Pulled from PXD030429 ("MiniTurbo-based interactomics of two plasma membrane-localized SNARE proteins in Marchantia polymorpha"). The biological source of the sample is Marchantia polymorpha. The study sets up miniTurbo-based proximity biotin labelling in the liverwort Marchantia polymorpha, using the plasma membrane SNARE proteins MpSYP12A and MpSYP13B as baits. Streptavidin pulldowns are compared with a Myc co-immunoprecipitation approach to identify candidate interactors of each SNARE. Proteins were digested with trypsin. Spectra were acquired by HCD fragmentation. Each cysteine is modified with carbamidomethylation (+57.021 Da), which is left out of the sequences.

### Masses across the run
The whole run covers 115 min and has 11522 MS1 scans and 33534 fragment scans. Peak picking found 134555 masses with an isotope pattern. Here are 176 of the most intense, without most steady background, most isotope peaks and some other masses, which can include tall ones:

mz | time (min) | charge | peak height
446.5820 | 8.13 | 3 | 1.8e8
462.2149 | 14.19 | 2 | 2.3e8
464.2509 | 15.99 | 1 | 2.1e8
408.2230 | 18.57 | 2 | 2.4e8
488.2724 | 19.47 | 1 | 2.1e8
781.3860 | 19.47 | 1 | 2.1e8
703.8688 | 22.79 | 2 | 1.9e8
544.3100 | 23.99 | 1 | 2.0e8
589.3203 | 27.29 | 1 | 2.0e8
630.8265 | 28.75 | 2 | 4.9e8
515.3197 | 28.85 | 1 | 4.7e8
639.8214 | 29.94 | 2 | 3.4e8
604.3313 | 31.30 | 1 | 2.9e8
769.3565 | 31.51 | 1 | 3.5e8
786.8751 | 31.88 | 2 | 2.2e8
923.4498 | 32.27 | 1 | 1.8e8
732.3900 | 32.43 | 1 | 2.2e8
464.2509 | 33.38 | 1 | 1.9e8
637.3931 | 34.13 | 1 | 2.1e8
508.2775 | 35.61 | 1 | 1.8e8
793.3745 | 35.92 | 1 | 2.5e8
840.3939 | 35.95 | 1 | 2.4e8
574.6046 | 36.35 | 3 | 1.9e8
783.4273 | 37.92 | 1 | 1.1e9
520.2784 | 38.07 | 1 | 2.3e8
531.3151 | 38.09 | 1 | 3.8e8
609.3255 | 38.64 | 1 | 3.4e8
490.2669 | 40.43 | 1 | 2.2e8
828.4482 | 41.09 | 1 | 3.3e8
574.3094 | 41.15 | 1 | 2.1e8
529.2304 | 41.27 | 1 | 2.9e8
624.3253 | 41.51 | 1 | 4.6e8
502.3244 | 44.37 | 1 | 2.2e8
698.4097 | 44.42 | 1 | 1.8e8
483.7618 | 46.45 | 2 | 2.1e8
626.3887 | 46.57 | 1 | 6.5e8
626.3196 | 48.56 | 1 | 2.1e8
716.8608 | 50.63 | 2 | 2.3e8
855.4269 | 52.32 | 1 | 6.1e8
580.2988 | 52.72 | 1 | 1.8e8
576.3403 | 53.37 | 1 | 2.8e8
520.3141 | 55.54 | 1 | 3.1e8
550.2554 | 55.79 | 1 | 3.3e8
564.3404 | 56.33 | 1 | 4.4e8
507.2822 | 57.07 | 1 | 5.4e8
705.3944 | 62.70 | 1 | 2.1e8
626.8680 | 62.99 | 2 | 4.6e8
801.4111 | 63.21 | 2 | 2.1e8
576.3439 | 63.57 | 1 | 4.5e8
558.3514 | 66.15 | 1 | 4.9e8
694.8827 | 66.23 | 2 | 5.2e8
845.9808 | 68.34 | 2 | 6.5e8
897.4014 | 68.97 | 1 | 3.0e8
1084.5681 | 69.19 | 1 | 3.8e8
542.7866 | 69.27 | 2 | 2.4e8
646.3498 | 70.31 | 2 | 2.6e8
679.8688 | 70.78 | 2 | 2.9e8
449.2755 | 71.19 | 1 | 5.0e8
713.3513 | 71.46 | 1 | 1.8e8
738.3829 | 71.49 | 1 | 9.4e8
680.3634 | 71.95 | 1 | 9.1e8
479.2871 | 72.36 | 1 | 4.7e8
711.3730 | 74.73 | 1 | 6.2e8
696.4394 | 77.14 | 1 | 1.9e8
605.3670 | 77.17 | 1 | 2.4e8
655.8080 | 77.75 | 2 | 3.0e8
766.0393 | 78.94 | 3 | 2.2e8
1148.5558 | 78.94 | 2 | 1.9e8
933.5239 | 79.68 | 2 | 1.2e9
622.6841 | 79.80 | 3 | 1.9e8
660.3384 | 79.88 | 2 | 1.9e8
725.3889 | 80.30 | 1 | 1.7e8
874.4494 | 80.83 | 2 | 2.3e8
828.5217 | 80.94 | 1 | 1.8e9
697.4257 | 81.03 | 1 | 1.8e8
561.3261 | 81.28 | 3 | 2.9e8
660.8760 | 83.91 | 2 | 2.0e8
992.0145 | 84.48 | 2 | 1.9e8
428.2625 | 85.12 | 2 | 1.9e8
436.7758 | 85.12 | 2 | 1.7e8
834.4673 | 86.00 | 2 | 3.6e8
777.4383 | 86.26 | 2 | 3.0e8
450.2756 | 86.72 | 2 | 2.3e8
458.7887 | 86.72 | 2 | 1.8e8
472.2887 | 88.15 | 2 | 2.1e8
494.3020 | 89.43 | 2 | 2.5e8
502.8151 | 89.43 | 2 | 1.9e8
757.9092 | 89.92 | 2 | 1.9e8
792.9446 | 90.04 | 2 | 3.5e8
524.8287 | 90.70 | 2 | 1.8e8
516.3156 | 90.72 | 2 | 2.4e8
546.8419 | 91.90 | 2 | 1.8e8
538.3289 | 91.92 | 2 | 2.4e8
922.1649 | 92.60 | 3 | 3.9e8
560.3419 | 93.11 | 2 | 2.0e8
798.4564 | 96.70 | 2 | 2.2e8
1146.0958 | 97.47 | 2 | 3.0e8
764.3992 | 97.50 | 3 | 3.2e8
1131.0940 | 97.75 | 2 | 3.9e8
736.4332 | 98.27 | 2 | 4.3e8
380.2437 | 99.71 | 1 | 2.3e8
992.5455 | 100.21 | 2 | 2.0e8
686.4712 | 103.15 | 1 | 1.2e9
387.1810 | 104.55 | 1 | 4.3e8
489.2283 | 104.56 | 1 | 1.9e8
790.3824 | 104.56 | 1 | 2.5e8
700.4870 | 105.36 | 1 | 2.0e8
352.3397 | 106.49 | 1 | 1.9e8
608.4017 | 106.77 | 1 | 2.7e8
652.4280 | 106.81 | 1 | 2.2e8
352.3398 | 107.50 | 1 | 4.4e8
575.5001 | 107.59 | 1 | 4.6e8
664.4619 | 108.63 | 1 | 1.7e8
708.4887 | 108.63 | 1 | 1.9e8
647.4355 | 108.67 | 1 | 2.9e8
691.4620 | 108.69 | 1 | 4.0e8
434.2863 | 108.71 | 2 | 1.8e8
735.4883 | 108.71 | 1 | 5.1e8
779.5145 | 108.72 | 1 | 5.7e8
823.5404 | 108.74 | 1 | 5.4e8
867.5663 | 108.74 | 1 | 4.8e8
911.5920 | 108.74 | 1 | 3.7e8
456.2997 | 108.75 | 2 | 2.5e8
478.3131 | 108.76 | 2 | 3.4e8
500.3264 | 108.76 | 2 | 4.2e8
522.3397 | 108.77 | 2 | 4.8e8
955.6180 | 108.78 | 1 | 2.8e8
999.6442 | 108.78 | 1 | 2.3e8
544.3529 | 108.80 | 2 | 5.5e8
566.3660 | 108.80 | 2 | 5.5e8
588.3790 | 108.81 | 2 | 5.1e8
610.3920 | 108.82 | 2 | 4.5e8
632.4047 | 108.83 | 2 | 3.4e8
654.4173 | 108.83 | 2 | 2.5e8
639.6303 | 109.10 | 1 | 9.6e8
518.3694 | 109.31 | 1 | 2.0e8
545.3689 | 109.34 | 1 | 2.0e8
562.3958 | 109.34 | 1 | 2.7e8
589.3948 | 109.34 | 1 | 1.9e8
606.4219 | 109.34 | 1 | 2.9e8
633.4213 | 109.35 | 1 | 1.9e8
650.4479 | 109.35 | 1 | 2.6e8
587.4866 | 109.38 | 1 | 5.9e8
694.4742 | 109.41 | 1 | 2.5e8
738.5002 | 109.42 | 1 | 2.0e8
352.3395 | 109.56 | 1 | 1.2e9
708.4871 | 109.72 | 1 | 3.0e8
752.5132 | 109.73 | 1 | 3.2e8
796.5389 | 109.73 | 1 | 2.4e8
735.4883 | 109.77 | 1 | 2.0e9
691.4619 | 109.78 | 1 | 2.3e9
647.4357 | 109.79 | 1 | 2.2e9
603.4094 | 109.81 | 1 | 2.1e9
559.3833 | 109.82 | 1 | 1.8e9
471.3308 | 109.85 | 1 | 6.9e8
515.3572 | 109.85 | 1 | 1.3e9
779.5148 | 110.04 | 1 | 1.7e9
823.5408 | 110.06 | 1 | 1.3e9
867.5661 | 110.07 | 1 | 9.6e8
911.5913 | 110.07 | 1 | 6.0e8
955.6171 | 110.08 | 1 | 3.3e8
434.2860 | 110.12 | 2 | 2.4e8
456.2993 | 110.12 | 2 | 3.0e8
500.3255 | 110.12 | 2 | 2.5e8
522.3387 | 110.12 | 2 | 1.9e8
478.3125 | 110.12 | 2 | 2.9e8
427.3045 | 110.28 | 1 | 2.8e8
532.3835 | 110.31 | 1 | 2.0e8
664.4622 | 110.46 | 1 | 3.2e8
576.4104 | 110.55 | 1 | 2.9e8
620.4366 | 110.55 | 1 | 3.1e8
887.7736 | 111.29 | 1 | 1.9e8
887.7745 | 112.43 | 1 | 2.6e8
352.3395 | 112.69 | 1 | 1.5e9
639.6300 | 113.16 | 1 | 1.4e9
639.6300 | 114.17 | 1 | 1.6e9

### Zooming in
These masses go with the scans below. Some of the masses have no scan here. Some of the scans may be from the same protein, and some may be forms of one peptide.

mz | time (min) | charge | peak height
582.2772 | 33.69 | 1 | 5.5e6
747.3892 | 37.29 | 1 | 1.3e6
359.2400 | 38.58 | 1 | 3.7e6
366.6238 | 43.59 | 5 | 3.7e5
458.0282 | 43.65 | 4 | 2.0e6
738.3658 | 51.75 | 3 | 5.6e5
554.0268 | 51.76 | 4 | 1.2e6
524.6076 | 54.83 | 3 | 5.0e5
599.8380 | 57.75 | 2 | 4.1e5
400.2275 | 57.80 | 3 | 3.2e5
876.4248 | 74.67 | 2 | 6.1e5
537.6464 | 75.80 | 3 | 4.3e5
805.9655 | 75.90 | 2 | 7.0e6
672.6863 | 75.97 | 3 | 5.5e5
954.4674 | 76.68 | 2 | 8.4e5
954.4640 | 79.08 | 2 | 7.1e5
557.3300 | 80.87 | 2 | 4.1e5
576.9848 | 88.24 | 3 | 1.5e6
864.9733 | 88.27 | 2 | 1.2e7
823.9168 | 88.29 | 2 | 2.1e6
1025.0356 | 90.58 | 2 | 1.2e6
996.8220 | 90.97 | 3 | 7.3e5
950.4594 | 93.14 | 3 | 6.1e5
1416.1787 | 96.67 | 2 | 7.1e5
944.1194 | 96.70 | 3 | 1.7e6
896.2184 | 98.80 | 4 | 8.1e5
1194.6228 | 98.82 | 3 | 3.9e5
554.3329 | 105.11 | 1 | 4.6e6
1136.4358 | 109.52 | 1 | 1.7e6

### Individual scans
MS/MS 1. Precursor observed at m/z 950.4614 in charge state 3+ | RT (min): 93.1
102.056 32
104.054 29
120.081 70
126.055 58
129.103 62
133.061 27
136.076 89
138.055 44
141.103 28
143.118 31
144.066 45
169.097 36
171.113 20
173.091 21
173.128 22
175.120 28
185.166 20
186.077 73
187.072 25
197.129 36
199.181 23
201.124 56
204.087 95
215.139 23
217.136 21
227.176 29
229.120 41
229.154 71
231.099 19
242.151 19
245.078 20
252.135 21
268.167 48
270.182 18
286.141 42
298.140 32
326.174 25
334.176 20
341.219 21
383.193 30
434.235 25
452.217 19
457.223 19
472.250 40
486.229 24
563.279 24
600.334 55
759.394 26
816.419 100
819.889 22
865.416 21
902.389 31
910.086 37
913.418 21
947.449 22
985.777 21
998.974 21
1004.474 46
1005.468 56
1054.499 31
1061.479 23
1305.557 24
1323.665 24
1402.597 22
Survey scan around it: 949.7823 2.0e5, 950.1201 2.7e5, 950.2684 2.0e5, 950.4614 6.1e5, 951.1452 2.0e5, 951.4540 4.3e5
Fragment annotation:
| m/z | ion |
|---|---|
| 175.120 | y1 |
| 434.235 | y4 |
| 563.279 | y5 |
| 759.394 | y7 |
| 816.419 | y8 |
| 947.449 | y9 |
| 1004.474 | y10 |
| 229.120 | b2 |
| 286.141 | b3 |
| 902.389 | b8 |
| 201.124 | a2 |
| 268.167 | int. PAV |
| 383.193 | int. GPVE |
| 102.056 | immonium E |
| 104.054 | immonium M |
Candidate sequences:
  DLGMNEELPAVLLM[Oxidation]GGGEGMGPVESTAR selected as M+3 [probable, 90%]
From: monogalactosyldiacylglycerol synthase (AXG93_3217s1070, A0A176VXL3)

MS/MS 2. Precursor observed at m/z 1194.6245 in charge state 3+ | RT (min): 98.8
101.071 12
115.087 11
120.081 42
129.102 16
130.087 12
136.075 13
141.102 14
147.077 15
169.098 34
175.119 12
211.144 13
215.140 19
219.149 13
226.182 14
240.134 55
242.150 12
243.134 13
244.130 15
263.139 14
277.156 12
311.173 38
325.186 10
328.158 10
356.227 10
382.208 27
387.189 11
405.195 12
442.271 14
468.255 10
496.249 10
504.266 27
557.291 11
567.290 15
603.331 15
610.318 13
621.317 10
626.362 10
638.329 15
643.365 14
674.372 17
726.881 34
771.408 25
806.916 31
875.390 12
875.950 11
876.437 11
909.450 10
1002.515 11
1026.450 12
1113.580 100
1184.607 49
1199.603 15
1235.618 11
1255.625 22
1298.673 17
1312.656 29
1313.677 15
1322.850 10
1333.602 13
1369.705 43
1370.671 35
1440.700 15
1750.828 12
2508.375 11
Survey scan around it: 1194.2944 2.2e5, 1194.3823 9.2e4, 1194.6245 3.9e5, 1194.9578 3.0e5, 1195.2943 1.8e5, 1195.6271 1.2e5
Fragment annotation:
| m/z | ion |
|---|---|
| 405.195 | y3 |
| 504.266 | y4 |
| 603.331 | y5 |
| 674.372 | y6 |
| 1113.580 | y11 |
| 557.291 | y11^2 |
| 1184.607 | y12 |
| 1312.656 | y14 |
| 1369.705 | y15 |
| 875.950 | y20^2 |
| 215.140 | b2 |
| 643.365 | b6 |
| 1199.603 | b11 |
| 1298.673 | b12 |
| 129.102 | y1-H2O |
| 130.087 | y1-NH3 |
| 387.189 | y3-H2O |
| 240.134 | int. APA |
| 242.150 | int. AAV |
| 244.130 | int. TAA |
| 311.173 | int. APAA |
| 382.208 | int. PAAAA |
| 101.071 | immonium Q |
| 120.081 | immonium F |
Candidate sequences:
  TLVDTLQEELGVTAAAFAPAAAAGGAAPAEAAAVVEEK selected as M+1 [probable, 90%]
From: Ribosomal protein L7/L12 C-terminal domain-containing protein (AXG93_1217s1330, A0A176VU76)

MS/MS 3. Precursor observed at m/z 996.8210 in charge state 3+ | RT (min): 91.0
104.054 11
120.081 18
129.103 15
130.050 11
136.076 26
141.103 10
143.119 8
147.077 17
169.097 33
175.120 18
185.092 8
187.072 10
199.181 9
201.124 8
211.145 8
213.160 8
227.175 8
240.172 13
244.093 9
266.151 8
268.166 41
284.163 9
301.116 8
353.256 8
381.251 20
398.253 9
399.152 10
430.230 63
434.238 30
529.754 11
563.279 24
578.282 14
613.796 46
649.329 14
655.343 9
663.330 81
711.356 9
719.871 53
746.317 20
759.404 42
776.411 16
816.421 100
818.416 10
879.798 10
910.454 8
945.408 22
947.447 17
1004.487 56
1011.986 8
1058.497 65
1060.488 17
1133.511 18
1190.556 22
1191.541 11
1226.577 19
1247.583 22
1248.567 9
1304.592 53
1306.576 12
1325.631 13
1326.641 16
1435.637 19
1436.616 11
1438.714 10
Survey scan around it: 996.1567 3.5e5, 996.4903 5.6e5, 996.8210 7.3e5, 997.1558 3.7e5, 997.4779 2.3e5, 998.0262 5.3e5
Fragment annotation:
| m/z | ion |
|---|---|
| 175.120 | y1 |
| 434.238 | y4 |
| 563.279 | y5 |
| 759.404 | y7 |
| 816.421 | y8 |
| 947.447 | y9 |
| 1004.487 | y10 |
| 1133.511 | y11 |
| 1190.556 | y12 |
| 1247.583 | y13 |
| 1304.592 | y14 |
| 1435.637 | y15 |
| 945.408 | b8 |
| 1058.497 | b9 |
| 529.754 | b9^2 |
| 578.282 | b10^2 |
| 1226.577 | b11 |
| 613.796 | b11^2 |
| 1325.631 | b12 |
| 663.330 | b12^2 |
| 1438.714 | b13 |
| 719.871 | b13^2 |
| 776.411 | b14^2 |
| 711.356 | b13-NH3^2 |
| 1011.986 | b20-NH3^2 |
| 141.103 | int. PA-CO |
| 169.097 | int. PA |
| 187.072 | int. GE |
| 199.181 | int. LL-CO |
| 211.145 | int. LP |
| 213.160 | int. VL |
| 227.175 | int. LL |
| 244.093 | int. NE |
| 268.166 | int. PAV |
| 301.116 | int. GGGE |
| 381.251 | int. LPAV |
| 104.054 | immonium M |
| 1326.641 | b12 isotope |
Candidate sequences:
  RDLGMNEELPAVLLMGGGEGMGPVESTAR selected as M+2 [confident, 99%]
From: monogalactosyldiacylglycerol synthase (AXG93_3217s1070, A0A176VXL3)

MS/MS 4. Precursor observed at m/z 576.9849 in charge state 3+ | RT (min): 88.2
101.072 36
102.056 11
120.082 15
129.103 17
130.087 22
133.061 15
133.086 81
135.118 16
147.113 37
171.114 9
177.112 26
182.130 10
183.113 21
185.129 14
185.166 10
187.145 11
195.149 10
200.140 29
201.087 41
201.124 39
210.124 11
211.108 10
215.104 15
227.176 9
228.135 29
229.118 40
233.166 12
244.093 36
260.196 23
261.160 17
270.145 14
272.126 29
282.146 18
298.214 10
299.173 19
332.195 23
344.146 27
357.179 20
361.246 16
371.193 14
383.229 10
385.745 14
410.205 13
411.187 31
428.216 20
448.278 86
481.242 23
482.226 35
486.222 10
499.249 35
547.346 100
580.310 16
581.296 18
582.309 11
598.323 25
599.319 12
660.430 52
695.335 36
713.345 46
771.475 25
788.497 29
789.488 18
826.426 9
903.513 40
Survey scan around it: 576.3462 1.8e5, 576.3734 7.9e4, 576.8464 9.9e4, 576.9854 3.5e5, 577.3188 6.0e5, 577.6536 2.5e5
Fragment annotation:
| m/z | ion |
|---|---|
| 147.113 | y1 |
| 260.196 | y2 |
| 361.246 | y3 |
| 448.278 | y4 |
| 547.346 | y5 |
| 660.430 | y6 |
| 788.497 | y7 |
| 903.513 | y8 |
| 228.135 | b2 |
| 299.173 | b3 |
| 428.216 | b4 |
| 499.249 | b5 |
| 598.323 | b6 |
| 713.345 | b7 |
| 826.426 | b8 |
| 129.103 | y1-H2O |
| 130.087 | y1-NH3 |
| 771.475 | y7-NH3 |
| 385.745 | y7-H2O^2 |
| 210.124 | b2-H2O |
| 211.108 | b2-NH3 |
| 282.146 | b3-NH3 |
| 410.205 | b4-H2O |
| 411.187 | b4-NH3 |
| 481.242 | b5-H2O |
| 482.226 | b5-NH3 |
| 580.310 | b6-H2O |
| 581.296 | b6-NH3 |
| 695.335 | b7-H2O |
| 101.072 | a1 |
| 200.140 | a2 |
| 171.114 | int. VA |
| 201.087 | int. AE |
| 201.124 | int. DL-CO |
| 215.104 | int. VD |
| 229.118 | int. DL |
| 244.093 | int. DQ |
| 272.126 | int. AEA |
| 344.146 | int. DLD |
| 357.179 | int. LDQ |
| 371.193 | int. VAEA |
| 102.056 | immonium E |
Candidate sequences:
  QVAEAVDLDQLVSTIK [confident, 99%]
From: Ribosomal protein L7/L12 C-terminal domain-containing protein (AXG93_1217s1330, A0A176VU76)

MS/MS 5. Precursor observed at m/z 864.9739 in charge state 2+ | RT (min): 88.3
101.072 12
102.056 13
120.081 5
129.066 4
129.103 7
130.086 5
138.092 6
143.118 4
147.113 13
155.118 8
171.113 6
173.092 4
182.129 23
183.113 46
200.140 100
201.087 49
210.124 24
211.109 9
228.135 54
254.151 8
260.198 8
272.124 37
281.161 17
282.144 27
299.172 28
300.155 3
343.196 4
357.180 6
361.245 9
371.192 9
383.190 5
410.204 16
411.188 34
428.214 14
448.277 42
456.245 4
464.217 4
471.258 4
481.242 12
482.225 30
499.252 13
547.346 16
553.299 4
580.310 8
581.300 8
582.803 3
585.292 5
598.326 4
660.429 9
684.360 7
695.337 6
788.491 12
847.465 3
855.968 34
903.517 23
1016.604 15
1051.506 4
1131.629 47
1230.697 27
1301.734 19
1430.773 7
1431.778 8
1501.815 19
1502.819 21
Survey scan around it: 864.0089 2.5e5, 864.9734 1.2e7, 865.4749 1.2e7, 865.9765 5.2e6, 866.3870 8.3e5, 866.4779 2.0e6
Same neutral mass as scan 4, at another charge and at about the same time. Shared peaks include scan 4's y1, y2, y3, y4, y5, y6, y7 and y8.
Fragment annotation:
| m/z | ion |
|---|---|
| 147.113 | y1 |
| 260.198 | y2 |
| 361.245 | y3 |
| 448.277 | y4 |
| 547.346 | y5 |
| 660.429 | y6 |
| 788.491 | y7 |
| 903.517 | y8 |
| 1016.604 | y9 |
| 1131.629 | y10 |
| 1230.697 | y11 |
| 1301.734 | y12 |
| 1430.773 | y13 |
| 1501.815 | y14 |
| 228.135 | b2 |
| 299.172 | b3 |
| 428.214 | b4 |
| 499.252 | b5 |
| 598.326 | b6 |
| 129.103 | y1-H2O |
| 130.086 | y1-NH3 |
| 210.124 | b2-H2O |
| 211.109 | b2-NH3 |
| 281.161 | b3-H2O |
| 282.144 | b3-NH3 |
| 410.204 | b4-H2O |
| 411.188 | b4-NH3 |
| 481.242 | b5-H2O |
| 482.225 | b5-NH3 |
| 580.310 | b6-H2O |
| 581.300 | b6-NH3 |
| 695.337 | b7-H2O |
| 1051.506 | b10-H2O |
| 101.072 | a1 |
| 200.140 | a2 |
| 471.258 | a5 |
| 855.968 | precursor-H2O^2 |
| 143.118 | int. VA-CO |
| 171.113 | int. VA |
| 173.092 | int. AE-CO |
| 201.087 | int. AE |
| 272.124 | int. AEA |
| 300.155 | int. VAE |
| 357.180 | int. LDQ |
| 371.192 | int. VAEA |
| 456.245 | int. DQLV |
| 102.056 | immonium E |
| 1431.778 | y13 isotope |
| 1502.819 | y14 isotope |
Candidate sequences:
  QVAEAVDLDQLVSTIK [confident, 99%]
From: Ribosomal protein L7/L12 C-terminal domain-containing protein (AXG93_1217s1330, A0A176VU76)

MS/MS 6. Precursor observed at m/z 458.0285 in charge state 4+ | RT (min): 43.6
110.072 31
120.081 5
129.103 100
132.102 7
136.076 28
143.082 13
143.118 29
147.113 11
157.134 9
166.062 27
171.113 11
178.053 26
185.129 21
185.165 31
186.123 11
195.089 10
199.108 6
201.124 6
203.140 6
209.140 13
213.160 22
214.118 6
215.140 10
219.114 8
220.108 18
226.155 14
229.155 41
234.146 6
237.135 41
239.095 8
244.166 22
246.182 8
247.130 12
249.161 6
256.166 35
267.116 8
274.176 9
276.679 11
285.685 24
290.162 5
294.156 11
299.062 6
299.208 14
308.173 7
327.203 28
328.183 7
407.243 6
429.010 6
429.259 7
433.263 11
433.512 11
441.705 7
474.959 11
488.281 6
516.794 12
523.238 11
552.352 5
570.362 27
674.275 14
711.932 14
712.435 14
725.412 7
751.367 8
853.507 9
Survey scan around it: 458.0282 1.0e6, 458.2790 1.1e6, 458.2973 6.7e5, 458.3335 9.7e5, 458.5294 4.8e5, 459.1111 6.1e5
Fragment annotation:
| m/z | ion |
|---|---|
| 147.113 | y1 |
| 244.166 | y2 |
| 570.362 | y5 |
| 285.685 | y5^2 |
| 711.932 | y13^2 |
| 474.959 | y13^3 |
| 433.263 | y16^4 |
| 237.135 | b2 |
| 294.156 | b3 |
| 407.243 | b4 |
| 129.103 | y1-H2O |
| 226.155 | y2-H2O |
| 552.352 | y5-H2O |
| 276.679 | y5-H2O^2 |
| 853.507 | b8-NH3 |
| 209.140 | a2 |
| 308.173 | int. HGL |
| 327.203 | int. KPT |
| 110.072 | immonium H |
| 120.081 | immonium F |
| 433.512 | y16^4 isotope |
| 712.435 | y13^2 isotope |
Candidate sequences:
  VHGLPIRPGFGKPTKPK [probable, 90%]
From: monogalactosyldiacylglycerol synthase (AXG93_3217s1070, A0A176VXL3)

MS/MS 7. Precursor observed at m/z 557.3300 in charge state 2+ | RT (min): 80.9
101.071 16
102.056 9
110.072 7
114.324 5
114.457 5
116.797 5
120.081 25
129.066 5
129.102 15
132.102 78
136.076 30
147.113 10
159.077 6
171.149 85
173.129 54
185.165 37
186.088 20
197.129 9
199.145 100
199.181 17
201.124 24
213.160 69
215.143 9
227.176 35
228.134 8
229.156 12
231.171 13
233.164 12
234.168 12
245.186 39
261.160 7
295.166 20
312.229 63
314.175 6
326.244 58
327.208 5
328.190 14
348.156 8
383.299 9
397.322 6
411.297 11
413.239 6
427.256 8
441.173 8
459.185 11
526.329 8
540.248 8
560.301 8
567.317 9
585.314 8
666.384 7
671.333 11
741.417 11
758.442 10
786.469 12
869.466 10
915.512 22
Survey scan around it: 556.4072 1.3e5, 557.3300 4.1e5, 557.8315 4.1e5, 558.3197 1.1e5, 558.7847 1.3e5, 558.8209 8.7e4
Fragment annotation:
| m/z | ion |
|---|---|
| 132.102 | y1 |
| 245.186 | y2 |
| 915.512 | y9 |
| 199.145 | b2 |
| 312.229 | b3 |
| 411.297 | b4 |
| 526.329 | b5 |
| 741.417 | b8 |
| 869.466 | b9 |
| 227.176 | y2-H2O |
| 413.239 | y4-NH3 |
| 666.384 | b7-H2O |
| 171.149 | a2 |
| 383.299 | a4 |
| 328.190 | int. LVD |
| 427.256 | int. VLVD |
| 101.071 | immonium Q |
Candidate sequences:
  VVLVDGTGQII [confident, 99%]
From: Small ribosomal subunit protein uS9c (AXG93_4012s1340, A0A176VLC2)

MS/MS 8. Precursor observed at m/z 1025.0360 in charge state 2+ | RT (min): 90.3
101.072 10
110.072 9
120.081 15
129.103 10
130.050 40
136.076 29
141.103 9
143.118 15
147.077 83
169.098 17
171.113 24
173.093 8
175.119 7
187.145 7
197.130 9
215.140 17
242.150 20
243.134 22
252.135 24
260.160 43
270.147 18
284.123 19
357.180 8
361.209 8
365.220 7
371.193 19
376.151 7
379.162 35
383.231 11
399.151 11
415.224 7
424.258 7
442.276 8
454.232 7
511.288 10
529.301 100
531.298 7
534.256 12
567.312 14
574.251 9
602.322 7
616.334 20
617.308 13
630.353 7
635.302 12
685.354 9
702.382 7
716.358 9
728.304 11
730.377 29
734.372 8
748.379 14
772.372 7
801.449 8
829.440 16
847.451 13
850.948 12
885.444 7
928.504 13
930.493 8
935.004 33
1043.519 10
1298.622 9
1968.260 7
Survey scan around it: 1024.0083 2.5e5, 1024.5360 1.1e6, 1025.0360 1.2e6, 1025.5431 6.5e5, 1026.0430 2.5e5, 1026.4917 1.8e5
Fragment annotation: no ion series assigned
Candidate sequences: no reliable match

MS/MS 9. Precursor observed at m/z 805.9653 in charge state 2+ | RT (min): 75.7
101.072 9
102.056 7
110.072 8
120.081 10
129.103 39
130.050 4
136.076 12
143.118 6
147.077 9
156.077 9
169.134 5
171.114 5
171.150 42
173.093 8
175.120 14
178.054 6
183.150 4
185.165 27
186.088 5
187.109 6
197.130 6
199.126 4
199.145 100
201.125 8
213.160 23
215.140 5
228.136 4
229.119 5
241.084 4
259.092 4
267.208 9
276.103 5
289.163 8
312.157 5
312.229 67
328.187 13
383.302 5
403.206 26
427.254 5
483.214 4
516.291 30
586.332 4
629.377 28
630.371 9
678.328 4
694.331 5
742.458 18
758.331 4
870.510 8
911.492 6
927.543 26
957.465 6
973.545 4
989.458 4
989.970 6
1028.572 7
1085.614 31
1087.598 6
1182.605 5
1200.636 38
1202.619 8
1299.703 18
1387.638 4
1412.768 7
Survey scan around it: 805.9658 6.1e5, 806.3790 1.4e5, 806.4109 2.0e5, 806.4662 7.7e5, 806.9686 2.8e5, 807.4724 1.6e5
Relative to scan 7, this peptide measures about 497.27 Da heavier. Recurring here: that scan's b2 and b3. Shifted by that mass: scan 7's y1 to 629.377 (y5 here), y2 to 742.458 (y6 here).
Fragment annotation:
| m/z | ion |
|---|---|
| 175.120 | y1 |
| 289.163 | y2 |
| 403.206 | y3 |
| 516.291 | y4 |
| 629.377 | y5 |
| 742.458 | y6 |
| 870.510 | y7 |
| 927.543 | y8 |
| 1085.614 | y10 |
| 1200.636 | y11 |
| 1299.703 | y12 |
| 199.145 | b2 |
| 312.229 | b3 |
| 427.254 | y7-NH3^2 |
| 171.150 | a2 |
| 185.165 | int. VL-CO |
| 186.088 | int. GQ |
| 213.160 | int. VL |
| 228.136 | int. IN |
| 328.187 | int. LVD |
| 101.072 | immonium Q |
Candidate sequences:
  VVLVDGTGQIIINNR [confident, 99%]
From: Small ribosomal subunit protein uS9c (AXG93_4012s1340, A0A176VLC2)

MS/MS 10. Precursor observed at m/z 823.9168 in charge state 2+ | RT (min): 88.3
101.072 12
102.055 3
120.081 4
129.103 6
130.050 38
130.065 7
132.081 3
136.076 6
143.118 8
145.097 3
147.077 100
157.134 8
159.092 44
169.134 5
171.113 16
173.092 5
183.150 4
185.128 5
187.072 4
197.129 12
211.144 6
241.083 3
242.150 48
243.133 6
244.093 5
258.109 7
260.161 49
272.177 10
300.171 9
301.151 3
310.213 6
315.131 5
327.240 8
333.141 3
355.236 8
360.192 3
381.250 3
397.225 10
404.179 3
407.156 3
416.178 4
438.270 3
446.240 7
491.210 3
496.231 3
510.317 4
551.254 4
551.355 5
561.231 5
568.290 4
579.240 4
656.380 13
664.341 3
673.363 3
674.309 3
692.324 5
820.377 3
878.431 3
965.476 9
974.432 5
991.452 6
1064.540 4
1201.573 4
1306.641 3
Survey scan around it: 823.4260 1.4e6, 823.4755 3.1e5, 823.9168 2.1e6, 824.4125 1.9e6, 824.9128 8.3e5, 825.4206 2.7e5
Fragment annotation:
| m/z | ion |
|---|---|
| 147.077 | y1 |
| 260.161 | y2 |
| 446.240 | y3 |
| 656.380 | y5 |
| 173.092 | b2 |
| 301.151 | b3 |
| 416.178 | b4 |
| 579.240 | b5 |
| 692.324 | b6 |
| 820.377 | b7 |
| 991.452 | b9 |
| 1201.573 | b11 |
| 130.050 | y1-NH3 |
| 242.150 | y2-H2O |
| 243.133 | y2-NH3 |
| 561.231 | b5-H2O |
| 674.309 | b6-H2O |
| 974.432 | b9-NH3 |
| 145.097 | a2 |
| 183.150 | int. PL-CO |
| 211.144 | int. PL |
| 244.093 | int. QD |
| 272.177 | int. LW-CO |
| 300.171 | int. LW |
| 315.131 | int. AQD |
| 397.225 | int. PLW |
| 407.156 | int. QDY |
| 101.072 | immonium Q |
| 136.076 | immonium Y |
| 159.092 | immonium W |
Candidate sequences:
  TAQDYLQGNPLWLQ [confident, 99%]
From: Small ribosomal subunit protein uS9c (AXG93_4012s1340, A0A176VLC2)

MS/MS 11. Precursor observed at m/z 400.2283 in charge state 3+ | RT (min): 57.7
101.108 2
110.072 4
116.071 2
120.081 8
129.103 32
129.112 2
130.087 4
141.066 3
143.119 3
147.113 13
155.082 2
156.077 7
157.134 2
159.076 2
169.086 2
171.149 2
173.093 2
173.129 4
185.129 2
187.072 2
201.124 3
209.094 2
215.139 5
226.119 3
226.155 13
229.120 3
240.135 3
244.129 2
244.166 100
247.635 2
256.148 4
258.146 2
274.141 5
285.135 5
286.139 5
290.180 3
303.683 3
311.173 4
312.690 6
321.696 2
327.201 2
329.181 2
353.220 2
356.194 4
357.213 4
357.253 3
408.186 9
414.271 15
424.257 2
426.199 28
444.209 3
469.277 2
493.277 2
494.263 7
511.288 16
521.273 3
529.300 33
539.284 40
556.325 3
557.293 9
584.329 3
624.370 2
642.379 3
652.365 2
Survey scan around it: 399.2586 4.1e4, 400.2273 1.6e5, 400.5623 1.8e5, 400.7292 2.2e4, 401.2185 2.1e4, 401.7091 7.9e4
Fragment annotation:
| m/z | ion |
|---|---|
| 147.113 | y1 |
| 244.166 | y2 |
| 357.253 | y3 |
| 414.271 | y4 |
| 529.300 | y5 |
| 642.379 | y6 |
| 321.696 | y6^2 |
| 357.213 | y10^3 |
| 329.181 | b3 |
| 444.209 | b4 |
| 557.293 | b5 |
| 129.103 | y1-H2O |
| 130.087 | y1-NH3 |
| 226.155 | y2-H2O |
| 511.288 | y5-H2O |
| 256.148 | y5-H2O^2 |
| 624.370 | y6-H2O |
| 312.690 | y6-H2O^2 |
| 311.173 | b3-H2O |
| 426.199 | b4-H2O |
| 539.284 | b5-H2O |
| 652.365 | b6-H2O |
| 173.093 | a2 |
| 201.124 | int. DL-CO |
| 229.120 | int. DL |
| 244.129 | int. KD |
| 286.139 | int. IDG |
| 101.108 | immonium K |
Candidate sequences:
  EAKDLIDGLPK [probable, 95%]
From: Ribosomal protein L7/L12 C-terminal domain-containing protein (AXG93_1217s1330, A0A176VU76)

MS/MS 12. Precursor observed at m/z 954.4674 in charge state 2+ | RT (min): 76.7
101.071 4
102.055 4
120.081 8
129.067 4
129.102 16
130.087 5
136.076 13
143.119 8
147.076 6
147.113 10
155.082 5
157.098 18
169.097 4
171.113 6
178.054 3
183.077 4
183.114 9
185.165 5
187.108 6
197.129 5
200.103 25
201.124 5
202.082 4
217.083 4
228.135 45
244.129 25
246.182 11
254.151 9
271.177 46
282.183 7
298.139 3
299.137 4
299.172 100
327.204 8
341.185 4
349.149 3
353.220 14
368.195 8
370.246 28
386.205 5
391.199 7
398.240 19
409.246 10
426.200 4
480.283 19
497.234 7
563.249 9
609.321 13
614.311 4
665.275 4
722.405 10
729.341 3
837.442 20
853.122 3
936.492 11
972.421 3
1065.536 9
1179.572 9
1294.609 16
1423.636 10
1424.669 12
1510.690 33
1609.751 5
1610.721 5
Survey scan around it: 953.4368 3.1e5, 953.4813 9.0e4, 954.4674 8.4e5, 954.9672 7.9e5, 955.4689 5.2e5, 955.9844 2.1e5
Fragment annotation:
| m/z | ion |
|---|---|
| 147.113 | y1 |
| 246.182 | y2 |
| 409.246 | y3 |
| 480.283 | y4 |
| 609.321 | y5 |
| 722.405 | y6 |
| 837.442 | y7 |
| 936.492 | y8 |
| 1065.536 | y9 |
| 1179.572 | y10 |
| 1294.609 | y11 |
| 1423.636 | y12 |
| 1510.690 | y13 |
| 1609.751 | y14 |
| 157.098 | b2 |
| 228.135 | b3 |
| 299.172 | b4 |
| 398.240 | b5 |
| 614.311 | b7 |
| 729.341 | b8 |
| 972.421 | b10 |
| 130.087 | y1-NH3 |
| 129.102 | a2 |
| 271.177 | a4 |
| 370.246 | a5 |
| 101.071 | int. GA-CO |
| 129.067 | int. GA |
| 143.119 | int. AV-CO |
| 169.097 | int. VS-H2O |
| 171.113 | int. AV |
| 187.108 | int. VS |
| 200.103 | int. GAA |
| 217.083 | int. SE |
| 102.055 | immonium E |
| 136.076 | immonium Y |
Candidate sequences:
  VGAAVSEDNEVDLEAYVK [confident, 99%]
From: Small ribosomal subunit protein uS9c (AXG93_4012s1340, A0A176VLC2)

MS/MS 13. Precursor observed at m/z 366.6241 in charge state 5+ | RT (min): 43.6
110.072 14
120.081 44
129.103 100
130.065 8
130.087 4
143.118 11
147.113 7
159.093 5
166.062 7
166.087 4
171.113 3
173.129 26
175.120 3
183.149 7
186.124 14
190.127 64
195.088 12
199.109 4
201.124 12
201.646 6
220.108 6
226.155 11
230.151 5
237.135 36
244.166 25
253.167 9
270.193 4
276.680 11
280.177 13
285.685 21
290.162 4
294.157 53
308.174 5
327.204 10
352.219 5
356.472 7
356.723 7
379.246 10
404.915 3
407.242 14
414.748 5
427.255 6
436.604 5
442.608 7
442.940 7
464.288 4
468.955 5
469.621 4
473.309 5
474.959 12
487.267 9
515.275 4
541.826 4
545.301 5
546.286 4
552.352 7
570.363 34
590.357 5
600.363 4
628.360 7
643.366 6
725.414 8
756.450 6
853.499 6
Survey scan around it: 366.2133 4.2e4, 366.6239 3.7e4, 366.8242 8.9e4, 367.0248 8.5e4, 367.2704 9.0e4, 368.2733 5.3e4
Same neutral mass as scan 6, at another charge and at about the same time. Recurring here: scan 6's b2, b3, b4, y1, y2, y5, y5^2 and y13^3.
Fragment annotation:
| m/z | ion |
|---|---|
| 147.113 | y1 |
| 244.166 | y2 |
| 473.309 | y4 |
| 570.363 | y5 |
| 285.685 | y5^2 |
| 404.915 | y11^3 |
| 442.608 | y12^3 |
| 474.959 | y13^3 |
| 237.135 | b2 |
| 294.157 | b3 |
| 407.242 | b4 |
| 129.103 | y1-H2O |
| 130.087 | y1-NH3 |
| 226.155 | y2-H2O |
| 552.352 | y5-H2O |
| 276.680 | y5-H2O^2 |
| 756.450 | b7-NH3 |
| 853.499 | b8-NH3 |
| 427.255 | b8-NH3^2 |
| 379.246 | a4 |
| 143.118 | int. GL-CO |
| 171.113 | int. GL |
| 186.124 | int. GK |
| 195.088 | int. HG |
| 199.109 | int. PT |
| 230.151 | int. TK |
| 270.193 | int. IR |
| 308.174 | int. HGL |
| 327.204 | int. KPT |
| 487.267 | int. PGFGK |
| 110.072 | immonium H |
| 120.081 | immonium F |
| 442.940 | y12^3 isotope |
Candidate sequences:
  VHGLPIRPGFGKPTKPK [confident, 99%]
From: monogalactosyldiacylglycerol synthase (AXG93_3217s1070, A0A176VXL3)

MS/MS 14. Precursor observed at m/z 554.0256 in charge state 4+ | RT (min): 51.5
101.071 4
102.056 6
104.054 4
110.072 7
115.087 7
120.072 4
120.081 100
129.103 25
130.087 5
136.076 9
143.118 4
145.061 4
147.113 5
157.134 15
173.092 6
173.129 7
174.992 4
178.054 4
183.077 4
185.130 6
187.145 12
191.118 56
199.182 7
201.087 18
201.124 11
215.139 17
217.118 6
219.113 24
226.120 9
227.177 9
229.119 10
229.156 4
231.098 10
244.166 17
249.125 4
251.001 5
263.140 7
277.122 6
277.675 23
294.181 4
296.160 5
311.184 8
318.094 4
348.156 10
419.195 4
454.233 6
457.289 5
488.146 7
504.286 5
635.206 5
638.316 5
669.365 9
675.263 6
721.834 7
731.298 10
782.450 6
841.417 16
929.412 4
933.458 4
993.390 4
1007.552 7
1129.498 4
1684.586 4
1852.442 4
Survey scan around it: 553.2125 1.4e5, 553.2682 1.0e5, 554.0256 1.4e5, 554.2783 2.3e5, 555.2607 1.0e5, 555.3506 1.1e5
Fragment annotation:
| m/z | ion |
|---|---|
| 147.113 | y1 |
| 244.166 | y2 |
| 457.289 | y4 |
| 277.675 | y5^2 |
| 669.365 | y6 |
| 782.450 | y7 |
| 1007.552 | y9 |
| 504.286 | y9^2 |
| 841.417 | y15^2 |
| 933.458 | y17^2 |
| 219.113 | b2 |
| 348.156 | b3 |
| 419.195 | b4 |
| 129.103 | y1-H2O |
| 130.087 | y1-NH3 |
| 191.118 | a2 |
| 157.134 | int. AI-CO |
| 173.092 | int. EA-CO |
| 173.129 | int. IS-CO |
| 183.077 | int. EA-H2O |
| 185.130 | int. AI |
| 201.087 | int. EA |
| 201.124 | int. IS |
| 226.120 | int. PQ |
| 229.119 | int. LD |
| 311.184 | int. PGR |
| 318.094 | int. SDD |
| 454.233 | int. PQLD |
| 101.071 | immonium Q |
| 102.056 | immonium E |
| 120.081 | immonium F |
Candidate sequences:
  AFEAISDDDKNPQLDPGRPK [confident, 99%]
From: monogalactosyldiacylglycerol synthase (AXG93_3217s1070, A0A176VXL3)

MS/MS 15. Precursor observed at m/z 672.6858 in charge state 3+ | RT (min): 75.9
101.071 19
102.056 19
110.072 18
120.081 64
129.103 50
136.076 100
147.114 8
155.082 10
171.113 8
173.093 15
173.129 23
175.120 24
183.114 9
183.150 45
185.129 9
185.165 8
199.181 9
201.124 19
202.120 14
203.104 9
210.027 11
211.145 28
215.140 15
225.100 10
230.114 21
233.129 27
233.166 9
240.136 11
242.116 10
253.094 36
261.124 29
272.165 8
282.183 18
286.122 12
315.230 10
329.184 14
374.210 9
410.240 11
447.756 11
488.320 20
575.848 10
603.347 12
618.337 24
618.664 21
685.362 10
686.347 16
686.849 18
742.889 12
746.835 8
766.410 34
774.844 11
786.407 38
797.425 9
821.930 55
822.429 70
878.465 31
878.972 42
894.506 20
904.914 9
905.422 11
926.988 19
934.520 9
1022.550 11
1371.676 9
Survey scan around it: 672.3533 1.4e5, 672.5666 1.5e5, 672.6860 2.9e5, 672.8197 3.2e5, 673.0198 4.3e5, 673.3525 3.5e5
Fragment annotation:
| m/z | ion |
|---|---|
| 175.120 | y1 |
| 488.320 | y4 |
| 603.347 | y5 |
| 766.410 | y6 |
| 894.506 | y7 |
| 447.756 | y7^2 |
| 1022.550 | y8 |
| 1371.676 | y11 |
| 686.347 | y11^2 |
| 742.889 | y12^2 |
| 786.407 | y13^2 |
| 821.930 | y14^2 |
| 878.465 | y15^2 |
| 926.988 | y16^2 |
| 261.124 | b2 |
| 374.210 | b3 |
| 233.129 | a2 |
| 282.183 | int. PLA |
| 329.184 | int. ASLG |
| 101.071 | immonium Q |
| 102.056 | immonium E |
| 136.076 | immonium Y |
| 686.849 | y11^2 isotope |
| 822.429 | y14^2 isotope |
| 878.972 | y15^2 isotope |
Candidate sequences:
  YPLASLGYEQKYDTIVR [confident, 99%]
From: Small ribosomal subunit protein uS9c (AXG93_4012s1340, A0A176VLC2)

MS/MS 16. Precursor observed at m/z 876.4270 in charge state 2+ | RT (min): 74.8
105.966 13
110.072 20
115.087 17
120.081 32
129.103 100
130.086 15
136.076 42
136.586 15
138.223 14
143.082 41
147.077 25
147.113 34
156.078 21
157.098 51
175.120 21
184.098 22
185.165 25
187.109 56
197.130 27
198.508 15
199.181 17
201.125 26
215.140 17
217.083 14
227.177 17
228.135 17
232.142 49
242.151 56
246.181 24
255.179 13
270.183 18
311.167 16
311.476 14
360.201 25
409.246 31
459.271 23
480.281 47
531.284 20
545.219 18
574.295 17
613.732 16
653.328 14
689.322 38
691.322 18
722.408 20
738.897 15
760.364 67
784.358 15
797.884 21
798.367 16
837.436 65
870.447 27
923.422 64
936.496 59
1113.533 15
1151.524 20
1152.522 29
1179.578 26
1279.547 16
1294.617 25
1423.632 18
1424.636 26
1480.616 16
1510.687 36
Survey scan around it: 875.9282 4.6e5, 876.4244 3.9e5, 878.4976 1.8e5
Against scan 12, this peptide measures about 156.08 Da lighter. The peaks in common include that scan's y3, y4, y6, y7, y8, y10, y11 and y13.
Fragment annotation:
| m/z | ion |
|---|---|
| 147.113 | y1 |
| 246.181 | y2 |
| 409.246 | y3 |
| 480.281 | y4 |
| 722.408 | y6 |
| 837.436 | y7 |
| 936.496 | y8 |
| 1179.578 | y10 |
| 1294.617 | y11 |
| 1510.687 | y13 |
| 143.082 | b2 |
| 242.151 | b3 |
| 129.103 | y1-H2O |
| 130.086 | y1-NH3 |
| 311.167 | b4-H2O |
| 115.087 | a2 |
| 136.076 | immonium Y |
Candidate sequences:
  AAVSEDNEVDLEAYVK [probable, 90%]
From: Small ribosomal subunit protein uS9c (AXG93_4012s1340, A0A176VLC2)

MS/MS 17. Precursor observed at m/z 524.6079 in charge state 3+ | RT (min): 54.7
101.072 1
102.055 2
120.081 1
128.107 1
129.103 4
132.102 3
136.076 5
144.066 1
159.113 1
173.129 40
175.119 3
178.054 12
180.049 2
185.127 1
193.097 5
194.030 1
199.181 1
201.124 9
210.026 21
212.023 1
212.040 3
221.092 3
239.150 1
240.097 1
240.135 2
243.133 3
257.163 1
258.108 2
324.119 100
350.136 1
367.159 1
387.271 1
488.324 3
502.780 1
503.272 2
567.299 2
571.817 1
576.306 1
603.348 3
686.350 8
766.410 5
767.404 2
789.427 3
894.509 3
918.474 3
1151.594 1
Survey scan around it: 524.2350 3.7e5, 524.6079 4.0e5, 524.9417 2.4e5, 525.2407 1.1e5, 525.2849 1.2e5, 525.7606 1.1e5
Compared with scan 15, this peptide measures about 444.23 Da lighter. The peaks in common include scan 15's y1, y4, y5, y6, y7 and y11^2.
Fragment annotation:
| m/z | ion |
|---|---|
| 175.119 | y1 |
| 387.271 | y3 |
| 488.324 | y4 |
| 603.348 | y5 |
| 766.410 | y6 |
| 894.509 | y7 |
| 576.306 | y9^2 |
| 686.350 | y11^2 |
| 201.124 | b2 |
| 257.163 | y2-NH3 |
| 502.780 | y8-H2O^2 |
| 503.272 | y8-NH3^2 |
| 567.299 | y9-H2O^2 |
| 240.135 | b3-H2O |
| 173.129 | a2 |
| 350.136 | int. GYE |
| 101.072 | immonium Q |
| 102.055 | immonium E |
| 136.076 | immonium Y |
Candidate sequences:
  SLGYEQKYDTIVR [confident, 99%]
From: Small ribosomal subunit protein uS9c (AXG93_4012s1340, A0A176VLC2)

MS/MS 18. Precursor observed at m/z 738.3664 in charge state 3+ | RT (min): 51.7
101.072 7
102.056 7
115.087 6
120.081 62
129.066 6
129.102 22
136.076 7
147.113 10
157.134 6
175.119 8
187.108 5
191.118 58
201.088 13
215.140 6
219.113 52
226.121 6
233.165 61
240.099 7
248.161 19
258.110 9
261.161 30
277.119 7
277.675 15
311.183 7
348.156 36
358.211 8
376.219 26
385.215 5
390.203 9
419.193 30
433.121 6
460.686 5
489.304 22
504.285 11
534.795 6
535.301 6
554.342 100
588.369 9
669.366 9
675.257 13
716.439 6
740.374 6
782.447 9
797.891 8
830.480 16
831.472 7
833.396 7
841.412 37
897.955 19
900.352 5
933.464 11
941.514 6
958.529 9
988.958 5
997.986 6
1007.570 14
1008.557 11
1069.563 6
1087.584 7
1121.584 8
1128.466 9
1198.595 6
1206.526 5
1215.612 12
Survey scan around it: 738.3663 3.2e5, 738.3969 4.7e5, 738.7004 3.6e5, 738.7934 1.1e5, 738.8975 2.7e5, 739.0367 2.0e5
Same neutral mass as scan 14, at another charge and at about the same time. The peaks in common include scan 14's y1, y5^2, y6, y7, y9, y9^2, y15^2 and y17^2.
Fragment annotation:
| m/z | ion |
|---|---|
| 147.113 | y1 |
| 554.342 | y5 |
| 277.675 | y5^2 |
| 669.366 | y6 |
| 782.447 | y7 |
| 1007.570 | y9 |
| 504.285 | y9^2 |
| 740.374 | y13^2 |
| 797.891 | y14^2 |
| 841.412 | y15^2 |
| 897.955 | y16^2 |
| 933.464 | y17^2 |
| 997.986 | y18^2 |
| 219.113 | b2 |
| 348.156 | b3 |
| 419.193 | b4 |
| 1206.526 | b11 |
| 129.102 | y1-H2O |
| 191.118 | a2 |
| 201.088 | int. EA |
| 226.121 | int. PQ |
| 277.119 | int. FE |
| 311.183 | int. PGR |
| 433.121 | int. SDDD |
| 101.072 | immonium Q |
| 102.056 | immonium E |
| 120.081 | immonium F |
Candidate sequences:
  AFEAISDDDKNPQLDPGRPK [confident, 99%]
From: monogalactosyldiacylglycerol synthase (AXG93_3217s1070, A0A176VXL3)
Likely co-fragmented peptide: FLEQQNQVLQTK (2+, m/z 738.40): y2 248.161, b2 261.161, y3 376.219, b3 390.203, y4 489.304, y5 588.369, y8 958.529

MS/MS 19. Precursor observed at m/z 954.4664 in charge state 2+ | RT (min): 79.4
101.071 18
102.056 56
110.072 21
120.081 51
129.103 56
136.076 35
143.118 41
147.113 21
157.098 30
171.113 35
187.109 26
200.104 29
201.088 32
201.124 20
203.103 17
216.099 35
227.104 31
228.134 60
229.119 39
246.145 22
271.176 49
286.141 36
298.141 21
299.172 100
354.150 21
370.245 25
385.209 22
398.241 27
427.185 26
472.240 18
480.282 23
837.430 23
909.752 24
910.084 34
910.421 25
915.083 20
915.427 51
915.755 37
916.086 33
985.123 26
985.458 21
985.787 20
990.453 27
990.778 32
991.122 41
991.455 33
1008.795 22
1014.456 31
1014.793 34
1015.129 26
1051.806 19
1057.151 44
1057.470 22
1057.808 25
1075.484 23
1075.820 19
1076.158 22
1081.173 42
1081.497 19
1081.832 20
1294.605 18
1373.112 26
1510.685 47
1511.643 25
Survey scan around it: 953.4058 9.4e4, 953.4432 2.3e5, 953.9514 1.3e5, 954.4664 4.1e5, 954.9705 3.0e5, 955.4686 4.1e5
Same precursor as scan 12, but 3 min later. Shared peaks include that scan's b3, b4, b5, y1, y4, y7, y11 and y13.
Fragment annotation:
| m/z | ion |
|---|---|
| 147.113 | y1 |
| 480.282 | y4 |
| 837.430 | y7 |
| 1294.605 | y11 |
| 1510.685 | y13 |
| 157.098 | b2 |
| 228.134 | b3 |
| 299.172 | b4 |
| 398.241 | b5 |
| 129.103 | a2 |
| 271.176 | a4 |
| 370.245 | a5 |
| 200.104 | int. GAA |
| 102.056 | immonium E |
| 136.076 | immonium Y |
Candidate sequences:
  VGAAVSEDNEVDLEAYVK [probable, 90%]
From: Small ribosomal subunit protein uS9c (AXG93_4012s1340, A0A176VLC2)

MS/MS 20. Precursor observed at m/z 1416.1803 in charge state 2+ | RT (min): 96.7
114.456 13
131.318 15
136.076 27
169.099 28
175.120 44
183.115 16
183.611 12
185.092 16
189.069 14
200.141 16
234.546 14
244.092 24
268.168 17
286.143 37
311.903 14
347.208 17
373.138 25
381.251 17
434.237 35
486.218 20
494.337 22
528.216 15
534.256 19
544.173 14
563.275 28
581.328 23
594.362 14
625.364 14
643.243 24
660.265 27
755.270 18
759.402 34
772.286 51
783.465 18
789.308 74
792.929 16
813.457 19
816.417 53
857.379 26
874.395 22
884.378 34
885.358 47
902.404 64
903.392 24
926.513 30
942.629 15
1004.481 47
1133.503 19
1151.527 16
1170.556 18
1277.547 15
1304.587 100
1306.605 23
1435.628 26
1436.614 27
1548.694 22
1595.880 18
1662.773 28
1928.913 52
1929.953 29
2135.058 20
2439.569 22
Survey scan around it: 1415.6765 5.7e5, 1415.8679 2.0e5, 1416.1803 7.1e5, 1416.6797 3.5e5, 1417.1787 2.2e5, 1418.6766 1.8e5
Fragment annotation:
| m/z | ion |
|---|---|
| 175.120 | y1 |
| 347.208 | y3 |
| 434.237 | y4 |
| 563.275 | y5 |
| 759.402 | y7 |
| 816.417 | y8 |
| 1004.481 | y10 |
| 1133.503 | y11 |
| 1304.587 | y14 |
| 1435.628 | y15 |
| 1548.694 | y16 |
| 286.143 | b3 |
| 660.265 | b6 |
| 789.308 | b7 |
| 902.404 | b8 |
| 643.243 | b6-NH3 |
| 772.286 | b7-NH3 |
| 884.378 | b8-H2O |
| 885.358 | b8-NH3 |
| 1151.527 | b11-H2O |
| 874.395 | a8 |
| 169.099 | int. PA |
| 189.069 | int. GM |
| 244.092 | int. NE |
| 373.138 | int. NEE |
| 381.251 | int. LPAV |
| 486.218 | int. NEEL |
Candidate sequences:
  DLGMNEELPAVLLMGGGEGMGPVESTAR selected as M+1 [confident, 99%]
From: monogalactosyldiacylglycerol synthase (AXG93_3217s1070, A0A176VXL3)

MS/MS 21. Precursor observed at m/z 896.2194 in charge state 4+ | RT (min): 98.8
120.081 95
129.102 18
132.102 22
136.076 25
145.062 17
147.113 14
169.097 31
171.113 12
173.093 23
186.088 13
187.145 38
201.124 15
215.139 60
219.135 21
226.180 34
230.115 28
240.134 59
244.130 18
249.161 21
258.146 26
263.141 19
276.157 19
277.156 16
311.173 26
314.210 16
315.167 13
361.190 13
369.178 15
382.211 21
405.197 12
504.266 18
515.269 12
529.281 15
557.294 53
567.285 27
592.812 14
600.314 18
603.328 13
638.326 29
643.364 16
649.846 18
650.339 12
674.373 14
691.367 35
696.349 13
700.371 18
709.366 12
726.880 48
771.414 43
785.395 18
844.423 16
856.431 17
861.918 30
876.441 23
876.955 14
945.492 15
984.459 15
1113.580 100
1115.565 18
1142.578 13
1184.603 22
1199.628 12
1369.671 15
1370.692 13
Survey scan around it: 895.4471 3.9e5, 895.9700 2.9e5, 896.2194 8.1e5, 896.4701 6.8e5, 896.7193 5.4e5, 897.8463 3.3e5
Fragment annotation:
| m/z | ion |
|---|---|
| 147.113 | y1 |
| 276.157 | y2 |
| 405.197 | y3 |
| 504.266 | y4 |
| 603.328 | y5 |
| 674.373 | y6 |
| 945.492 | y9 |
| 1113.580 | y11 |
| 557.294 | y11^2 |
| 1184.603 | y12 |
| 592.812 | y12^2 |
| 1369.671 | y15 |
| 215.139 | b2 |
| 314.210 | b3 |
| 643.364 | b6 |
| 771.414 | b7 |
| 1142.578 | b10 |
| 1199.628 | b11 |
| 129.102 | y1-H2O |
| 258.146 | y2-H2O |
| 187.145 | a2 |
| 169.097 | int. AP |
| 171.113 | int. LG |
| 173.093 | int. TA |
| 186.088 | int. AGG |
| 201.124 | int. VT |
| 240.134 | int. APA |
| 244.130 | int. TAA |
| 311.173 | int. APAA |
| 315.167 | int. TAAA |
| 361.190 | int. AAAF |
| 369.178 | int. APAE |
| 382.211 | int. PAAAA |
| 120.081 | immonium F |
Candidate sequences:
  TLVDTLQEELGVTAAAFAPAAAAGGAAPAEAAAVVEEK selected as M+1 [probable, 90%]
From: Ribosomal protein L7/L12 C-terminal domain-containing protein (AXG93_1217s1330, A0A176VU76)

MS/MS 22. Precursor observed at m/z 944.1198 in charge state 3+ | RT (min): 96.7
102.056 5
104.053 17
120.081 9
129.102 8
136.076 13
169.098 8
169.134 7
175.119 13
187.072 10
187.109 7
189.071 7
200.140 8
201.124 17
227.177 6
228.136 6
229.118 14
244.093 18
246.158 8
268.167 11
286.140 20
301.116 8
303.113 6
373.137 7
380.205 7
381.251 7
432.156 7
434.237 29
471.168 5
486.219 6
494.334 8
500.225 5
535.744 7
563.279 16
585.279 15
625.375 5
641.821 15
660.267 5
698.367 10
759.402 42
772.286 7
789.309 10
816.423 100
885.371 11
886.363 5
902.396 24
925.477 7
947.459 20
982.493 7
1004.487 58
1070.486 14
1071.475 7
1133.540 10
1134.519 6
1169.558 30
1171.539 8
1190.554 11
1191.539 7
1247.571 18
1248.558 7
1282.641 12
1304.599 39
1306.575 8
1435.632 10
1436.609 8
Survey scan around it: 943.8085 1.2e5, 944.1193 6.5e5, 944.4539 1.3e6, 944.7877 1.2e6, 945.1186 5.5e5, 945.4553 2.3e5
Fragment annotation:
| m/z | ion |
|---|---|
| 175.119 | y1 |
| 246.158 | y2 |
| 434.237 | y4 |
| 563.279 | y5 |
| 759.402 | y7 |
| 380.205 | y7^2 |
| 816.423 | y8 |
| 947.459 | y9 |
| 1004.487 | y10 |
| 1190.554 | y12 |
| 1247.571 | y13 |
| 1304.599 | y14 |
| 1435.632 | y15 |
| 229.118 | b2 |
| 286.140 | b3 |
| 660.267 | b6 |
| 789.309 | b7 |
| 902.396 | b8 |
| 1070.486 | b10 |
| 1169.558 | b11 |
| 1282.641 | b12 |
| 772.286 | b7-NH3 |
| 885.371 | b8-NH3 |
| 201.124 | a2 |
| 169.098 | int. PA |
| 187.072 | int. GE |
| 189.071 | int. GM |
| 227.177 | int. LL |
| 244.093 | int. NE |
| 268.167 | int. PAV |
| 301.116 | int. GGGE |
| 303.113 | int. GMN |
| 373.137 | int. NEE |
| 381.251 | int. LPAV |
| 432.156 | int. GMNE |
| 486.219 | int. NEEL |
| 494.334 | int. PAVLL |
| 625.375 | int. PAVLLM |
| 102.056 | immonium E |
| 104.053 | immonium M |
Candidate sequences:
  DLGMNEELPAVLLMGGGEGMGPVESTAR [confident, 99%]
From: monogalactosyldiacylglycerol synthase (AXG93_3217s1070, A0A176VXL3)

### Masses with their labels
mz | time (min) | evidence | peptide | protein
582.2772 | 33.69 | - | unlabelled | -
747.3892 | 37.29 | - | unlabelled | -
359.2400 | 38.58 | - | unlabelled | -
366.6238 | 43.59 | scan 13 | VHGLPIRPGFGKPTKPK | monogalactosyldiacylglycerol synthase (A0A176VXL3)
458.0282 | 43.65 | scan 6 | VHGLPIRPGFGKPTKPK | monogalactosyldiacylglycerol synthase (A0A176VXL3)
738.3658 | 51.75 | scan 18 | AFEAISDDDKNPQLDPGRPK | monogalactosyldiacylglycerol synthase (A0A176VXL3)
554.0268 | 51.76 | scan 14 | AFEAISDDDKNPQLDPGRPK | monogalactosyldiacylglycerol synthase (A0A176VXL3)
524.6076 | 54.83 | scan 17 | SLGYEQKYDTIVR | Small ribosomal subunit protein uS9c (A0A176VLC2)
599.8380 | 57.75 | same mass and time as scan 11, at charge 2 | EAKDLIDGLPK | Ribosomal protein L7/L12 C-terminal domain-containing protein (A0A176VU76)
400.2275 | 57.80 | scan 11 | EAKDLIDGLPK | Ribosomal protein L7/L12 C-terminal domain-containing protein (A0A176VU76)
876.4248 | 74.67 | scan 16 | AAVSEDNEVDLEAYVK | Small ribosomal subunit protein uS9c (A0A176VLC2)
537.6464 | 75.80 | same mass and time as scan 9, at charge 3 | VVLVDGTGQIIINNR | Small ribosomal subunit protein uS9c (A0A176VLC2)
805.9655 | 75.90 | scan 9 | VVLVDGTGQIIINNR | Small ribosomal subunit protein uS9c (A0A176VLC2)
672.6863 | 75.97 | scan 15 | YPLASLGYEQKYDTIVR | Small ribosomal subunit protein uS9c (A0A176VLC2)
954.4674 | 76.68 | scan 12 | VGAAVSEDNEVDLEAYVK | Small ribosomal subunit protein uS9c (A0A176VLC2)
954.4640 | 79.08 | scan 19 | VGAAVSEDNEVDLEAYVK | Small ribosomal subunit protein uS9c (A0A176VLC2)
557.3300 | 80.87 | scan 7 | VVLVDGTGQII | Small ribosomal subunit protein uS9c (A0A176VLC2)
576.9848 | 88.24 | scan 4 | QVAEAVDLDQLVSTIK | Ribosomal protein L7/L12 C-terminal domain-containing protein (A0A176VU76)
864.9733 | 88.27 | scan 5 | QVAEAVDLDQLVSTIK | Ribosomal protein L7/L12 C-terminal domain-containing protein (A0A176VU76)
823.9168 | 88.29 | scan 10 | TAQDYLQGNPLWLQ | Small ribosomal subunit protein uS9c (A0A176VLC2)
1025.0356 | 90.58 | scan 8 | unlabelled | -
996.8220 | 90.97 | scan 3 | RDLGMNEELPAVLLMGGGEGMGPVESTAR selected as M+2 | monogalactosyldiacylglycerol synthase (A0A176VXL3)
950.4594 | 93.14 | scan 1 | DLGMNEELPAVLLM[Oxidation]GGGEGMGPVESTAR selected as M+3 | monogalactosyldiacylglycerol synthase (A0A176VXL3)
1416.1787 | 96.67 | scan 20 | DLGMNEELPAVLLMGGGEGMGPVESTAR selected as M+1 | monogalactosyldiacylglycerol synthase (A0A176VXL3)
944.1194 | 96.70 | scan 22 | DLGMNEELPAVLLMGGGEGMGPVESTAR | monogalactosyldiacylglycerol synthase (A0A176VXL3)
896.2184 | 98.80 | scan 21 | TLVDTLQEELGVTAAAFAPAAAAGGAAPAEAAAVVEEK selected as M+1 | Ribosomal protein L7/L12 C-terminal domain-containing protein (A0A176VU76)
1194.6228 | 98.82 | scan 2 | TLVDTLQEELGVTAAAFAPAAAAGGAAPAEAAAVVEEK selected as M+1 | Ribosomal protein L7/L12 C-terminal domain-containing protein (A0A176VU76)
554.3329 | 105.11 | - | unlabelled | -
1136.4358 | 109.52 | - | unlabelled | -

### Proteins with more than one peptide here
- Scans 1, 3, 6, 13, 14, 18, 20 and 22: 4 peptides of monogalactosyldiacylglycerol synthase (AXG93_3217s1070, A0A176VXL3). These scans cover residues 155-174, 350-366 and 371-399 of its 566 residues.
- Scans 2, 4, 5, 11 and 21: 3 peptides of Ribosomal protein L7/L12 C-terminal domain-containing protein (AXG93_1217s1330, A0A176VU76). These scans cover residues 62-77, 86-123 and 155-165 of its 221 residues.
- Scans 7, 9, 10, 12, 15, 16, 17 and 19: 7 peptides of Small ribosomal subunit protein uS9c (AXG93_4012s1340, A0A176VLC2). These scans cover residues 71-88, 113-141 and 145-161 of its 225 residues.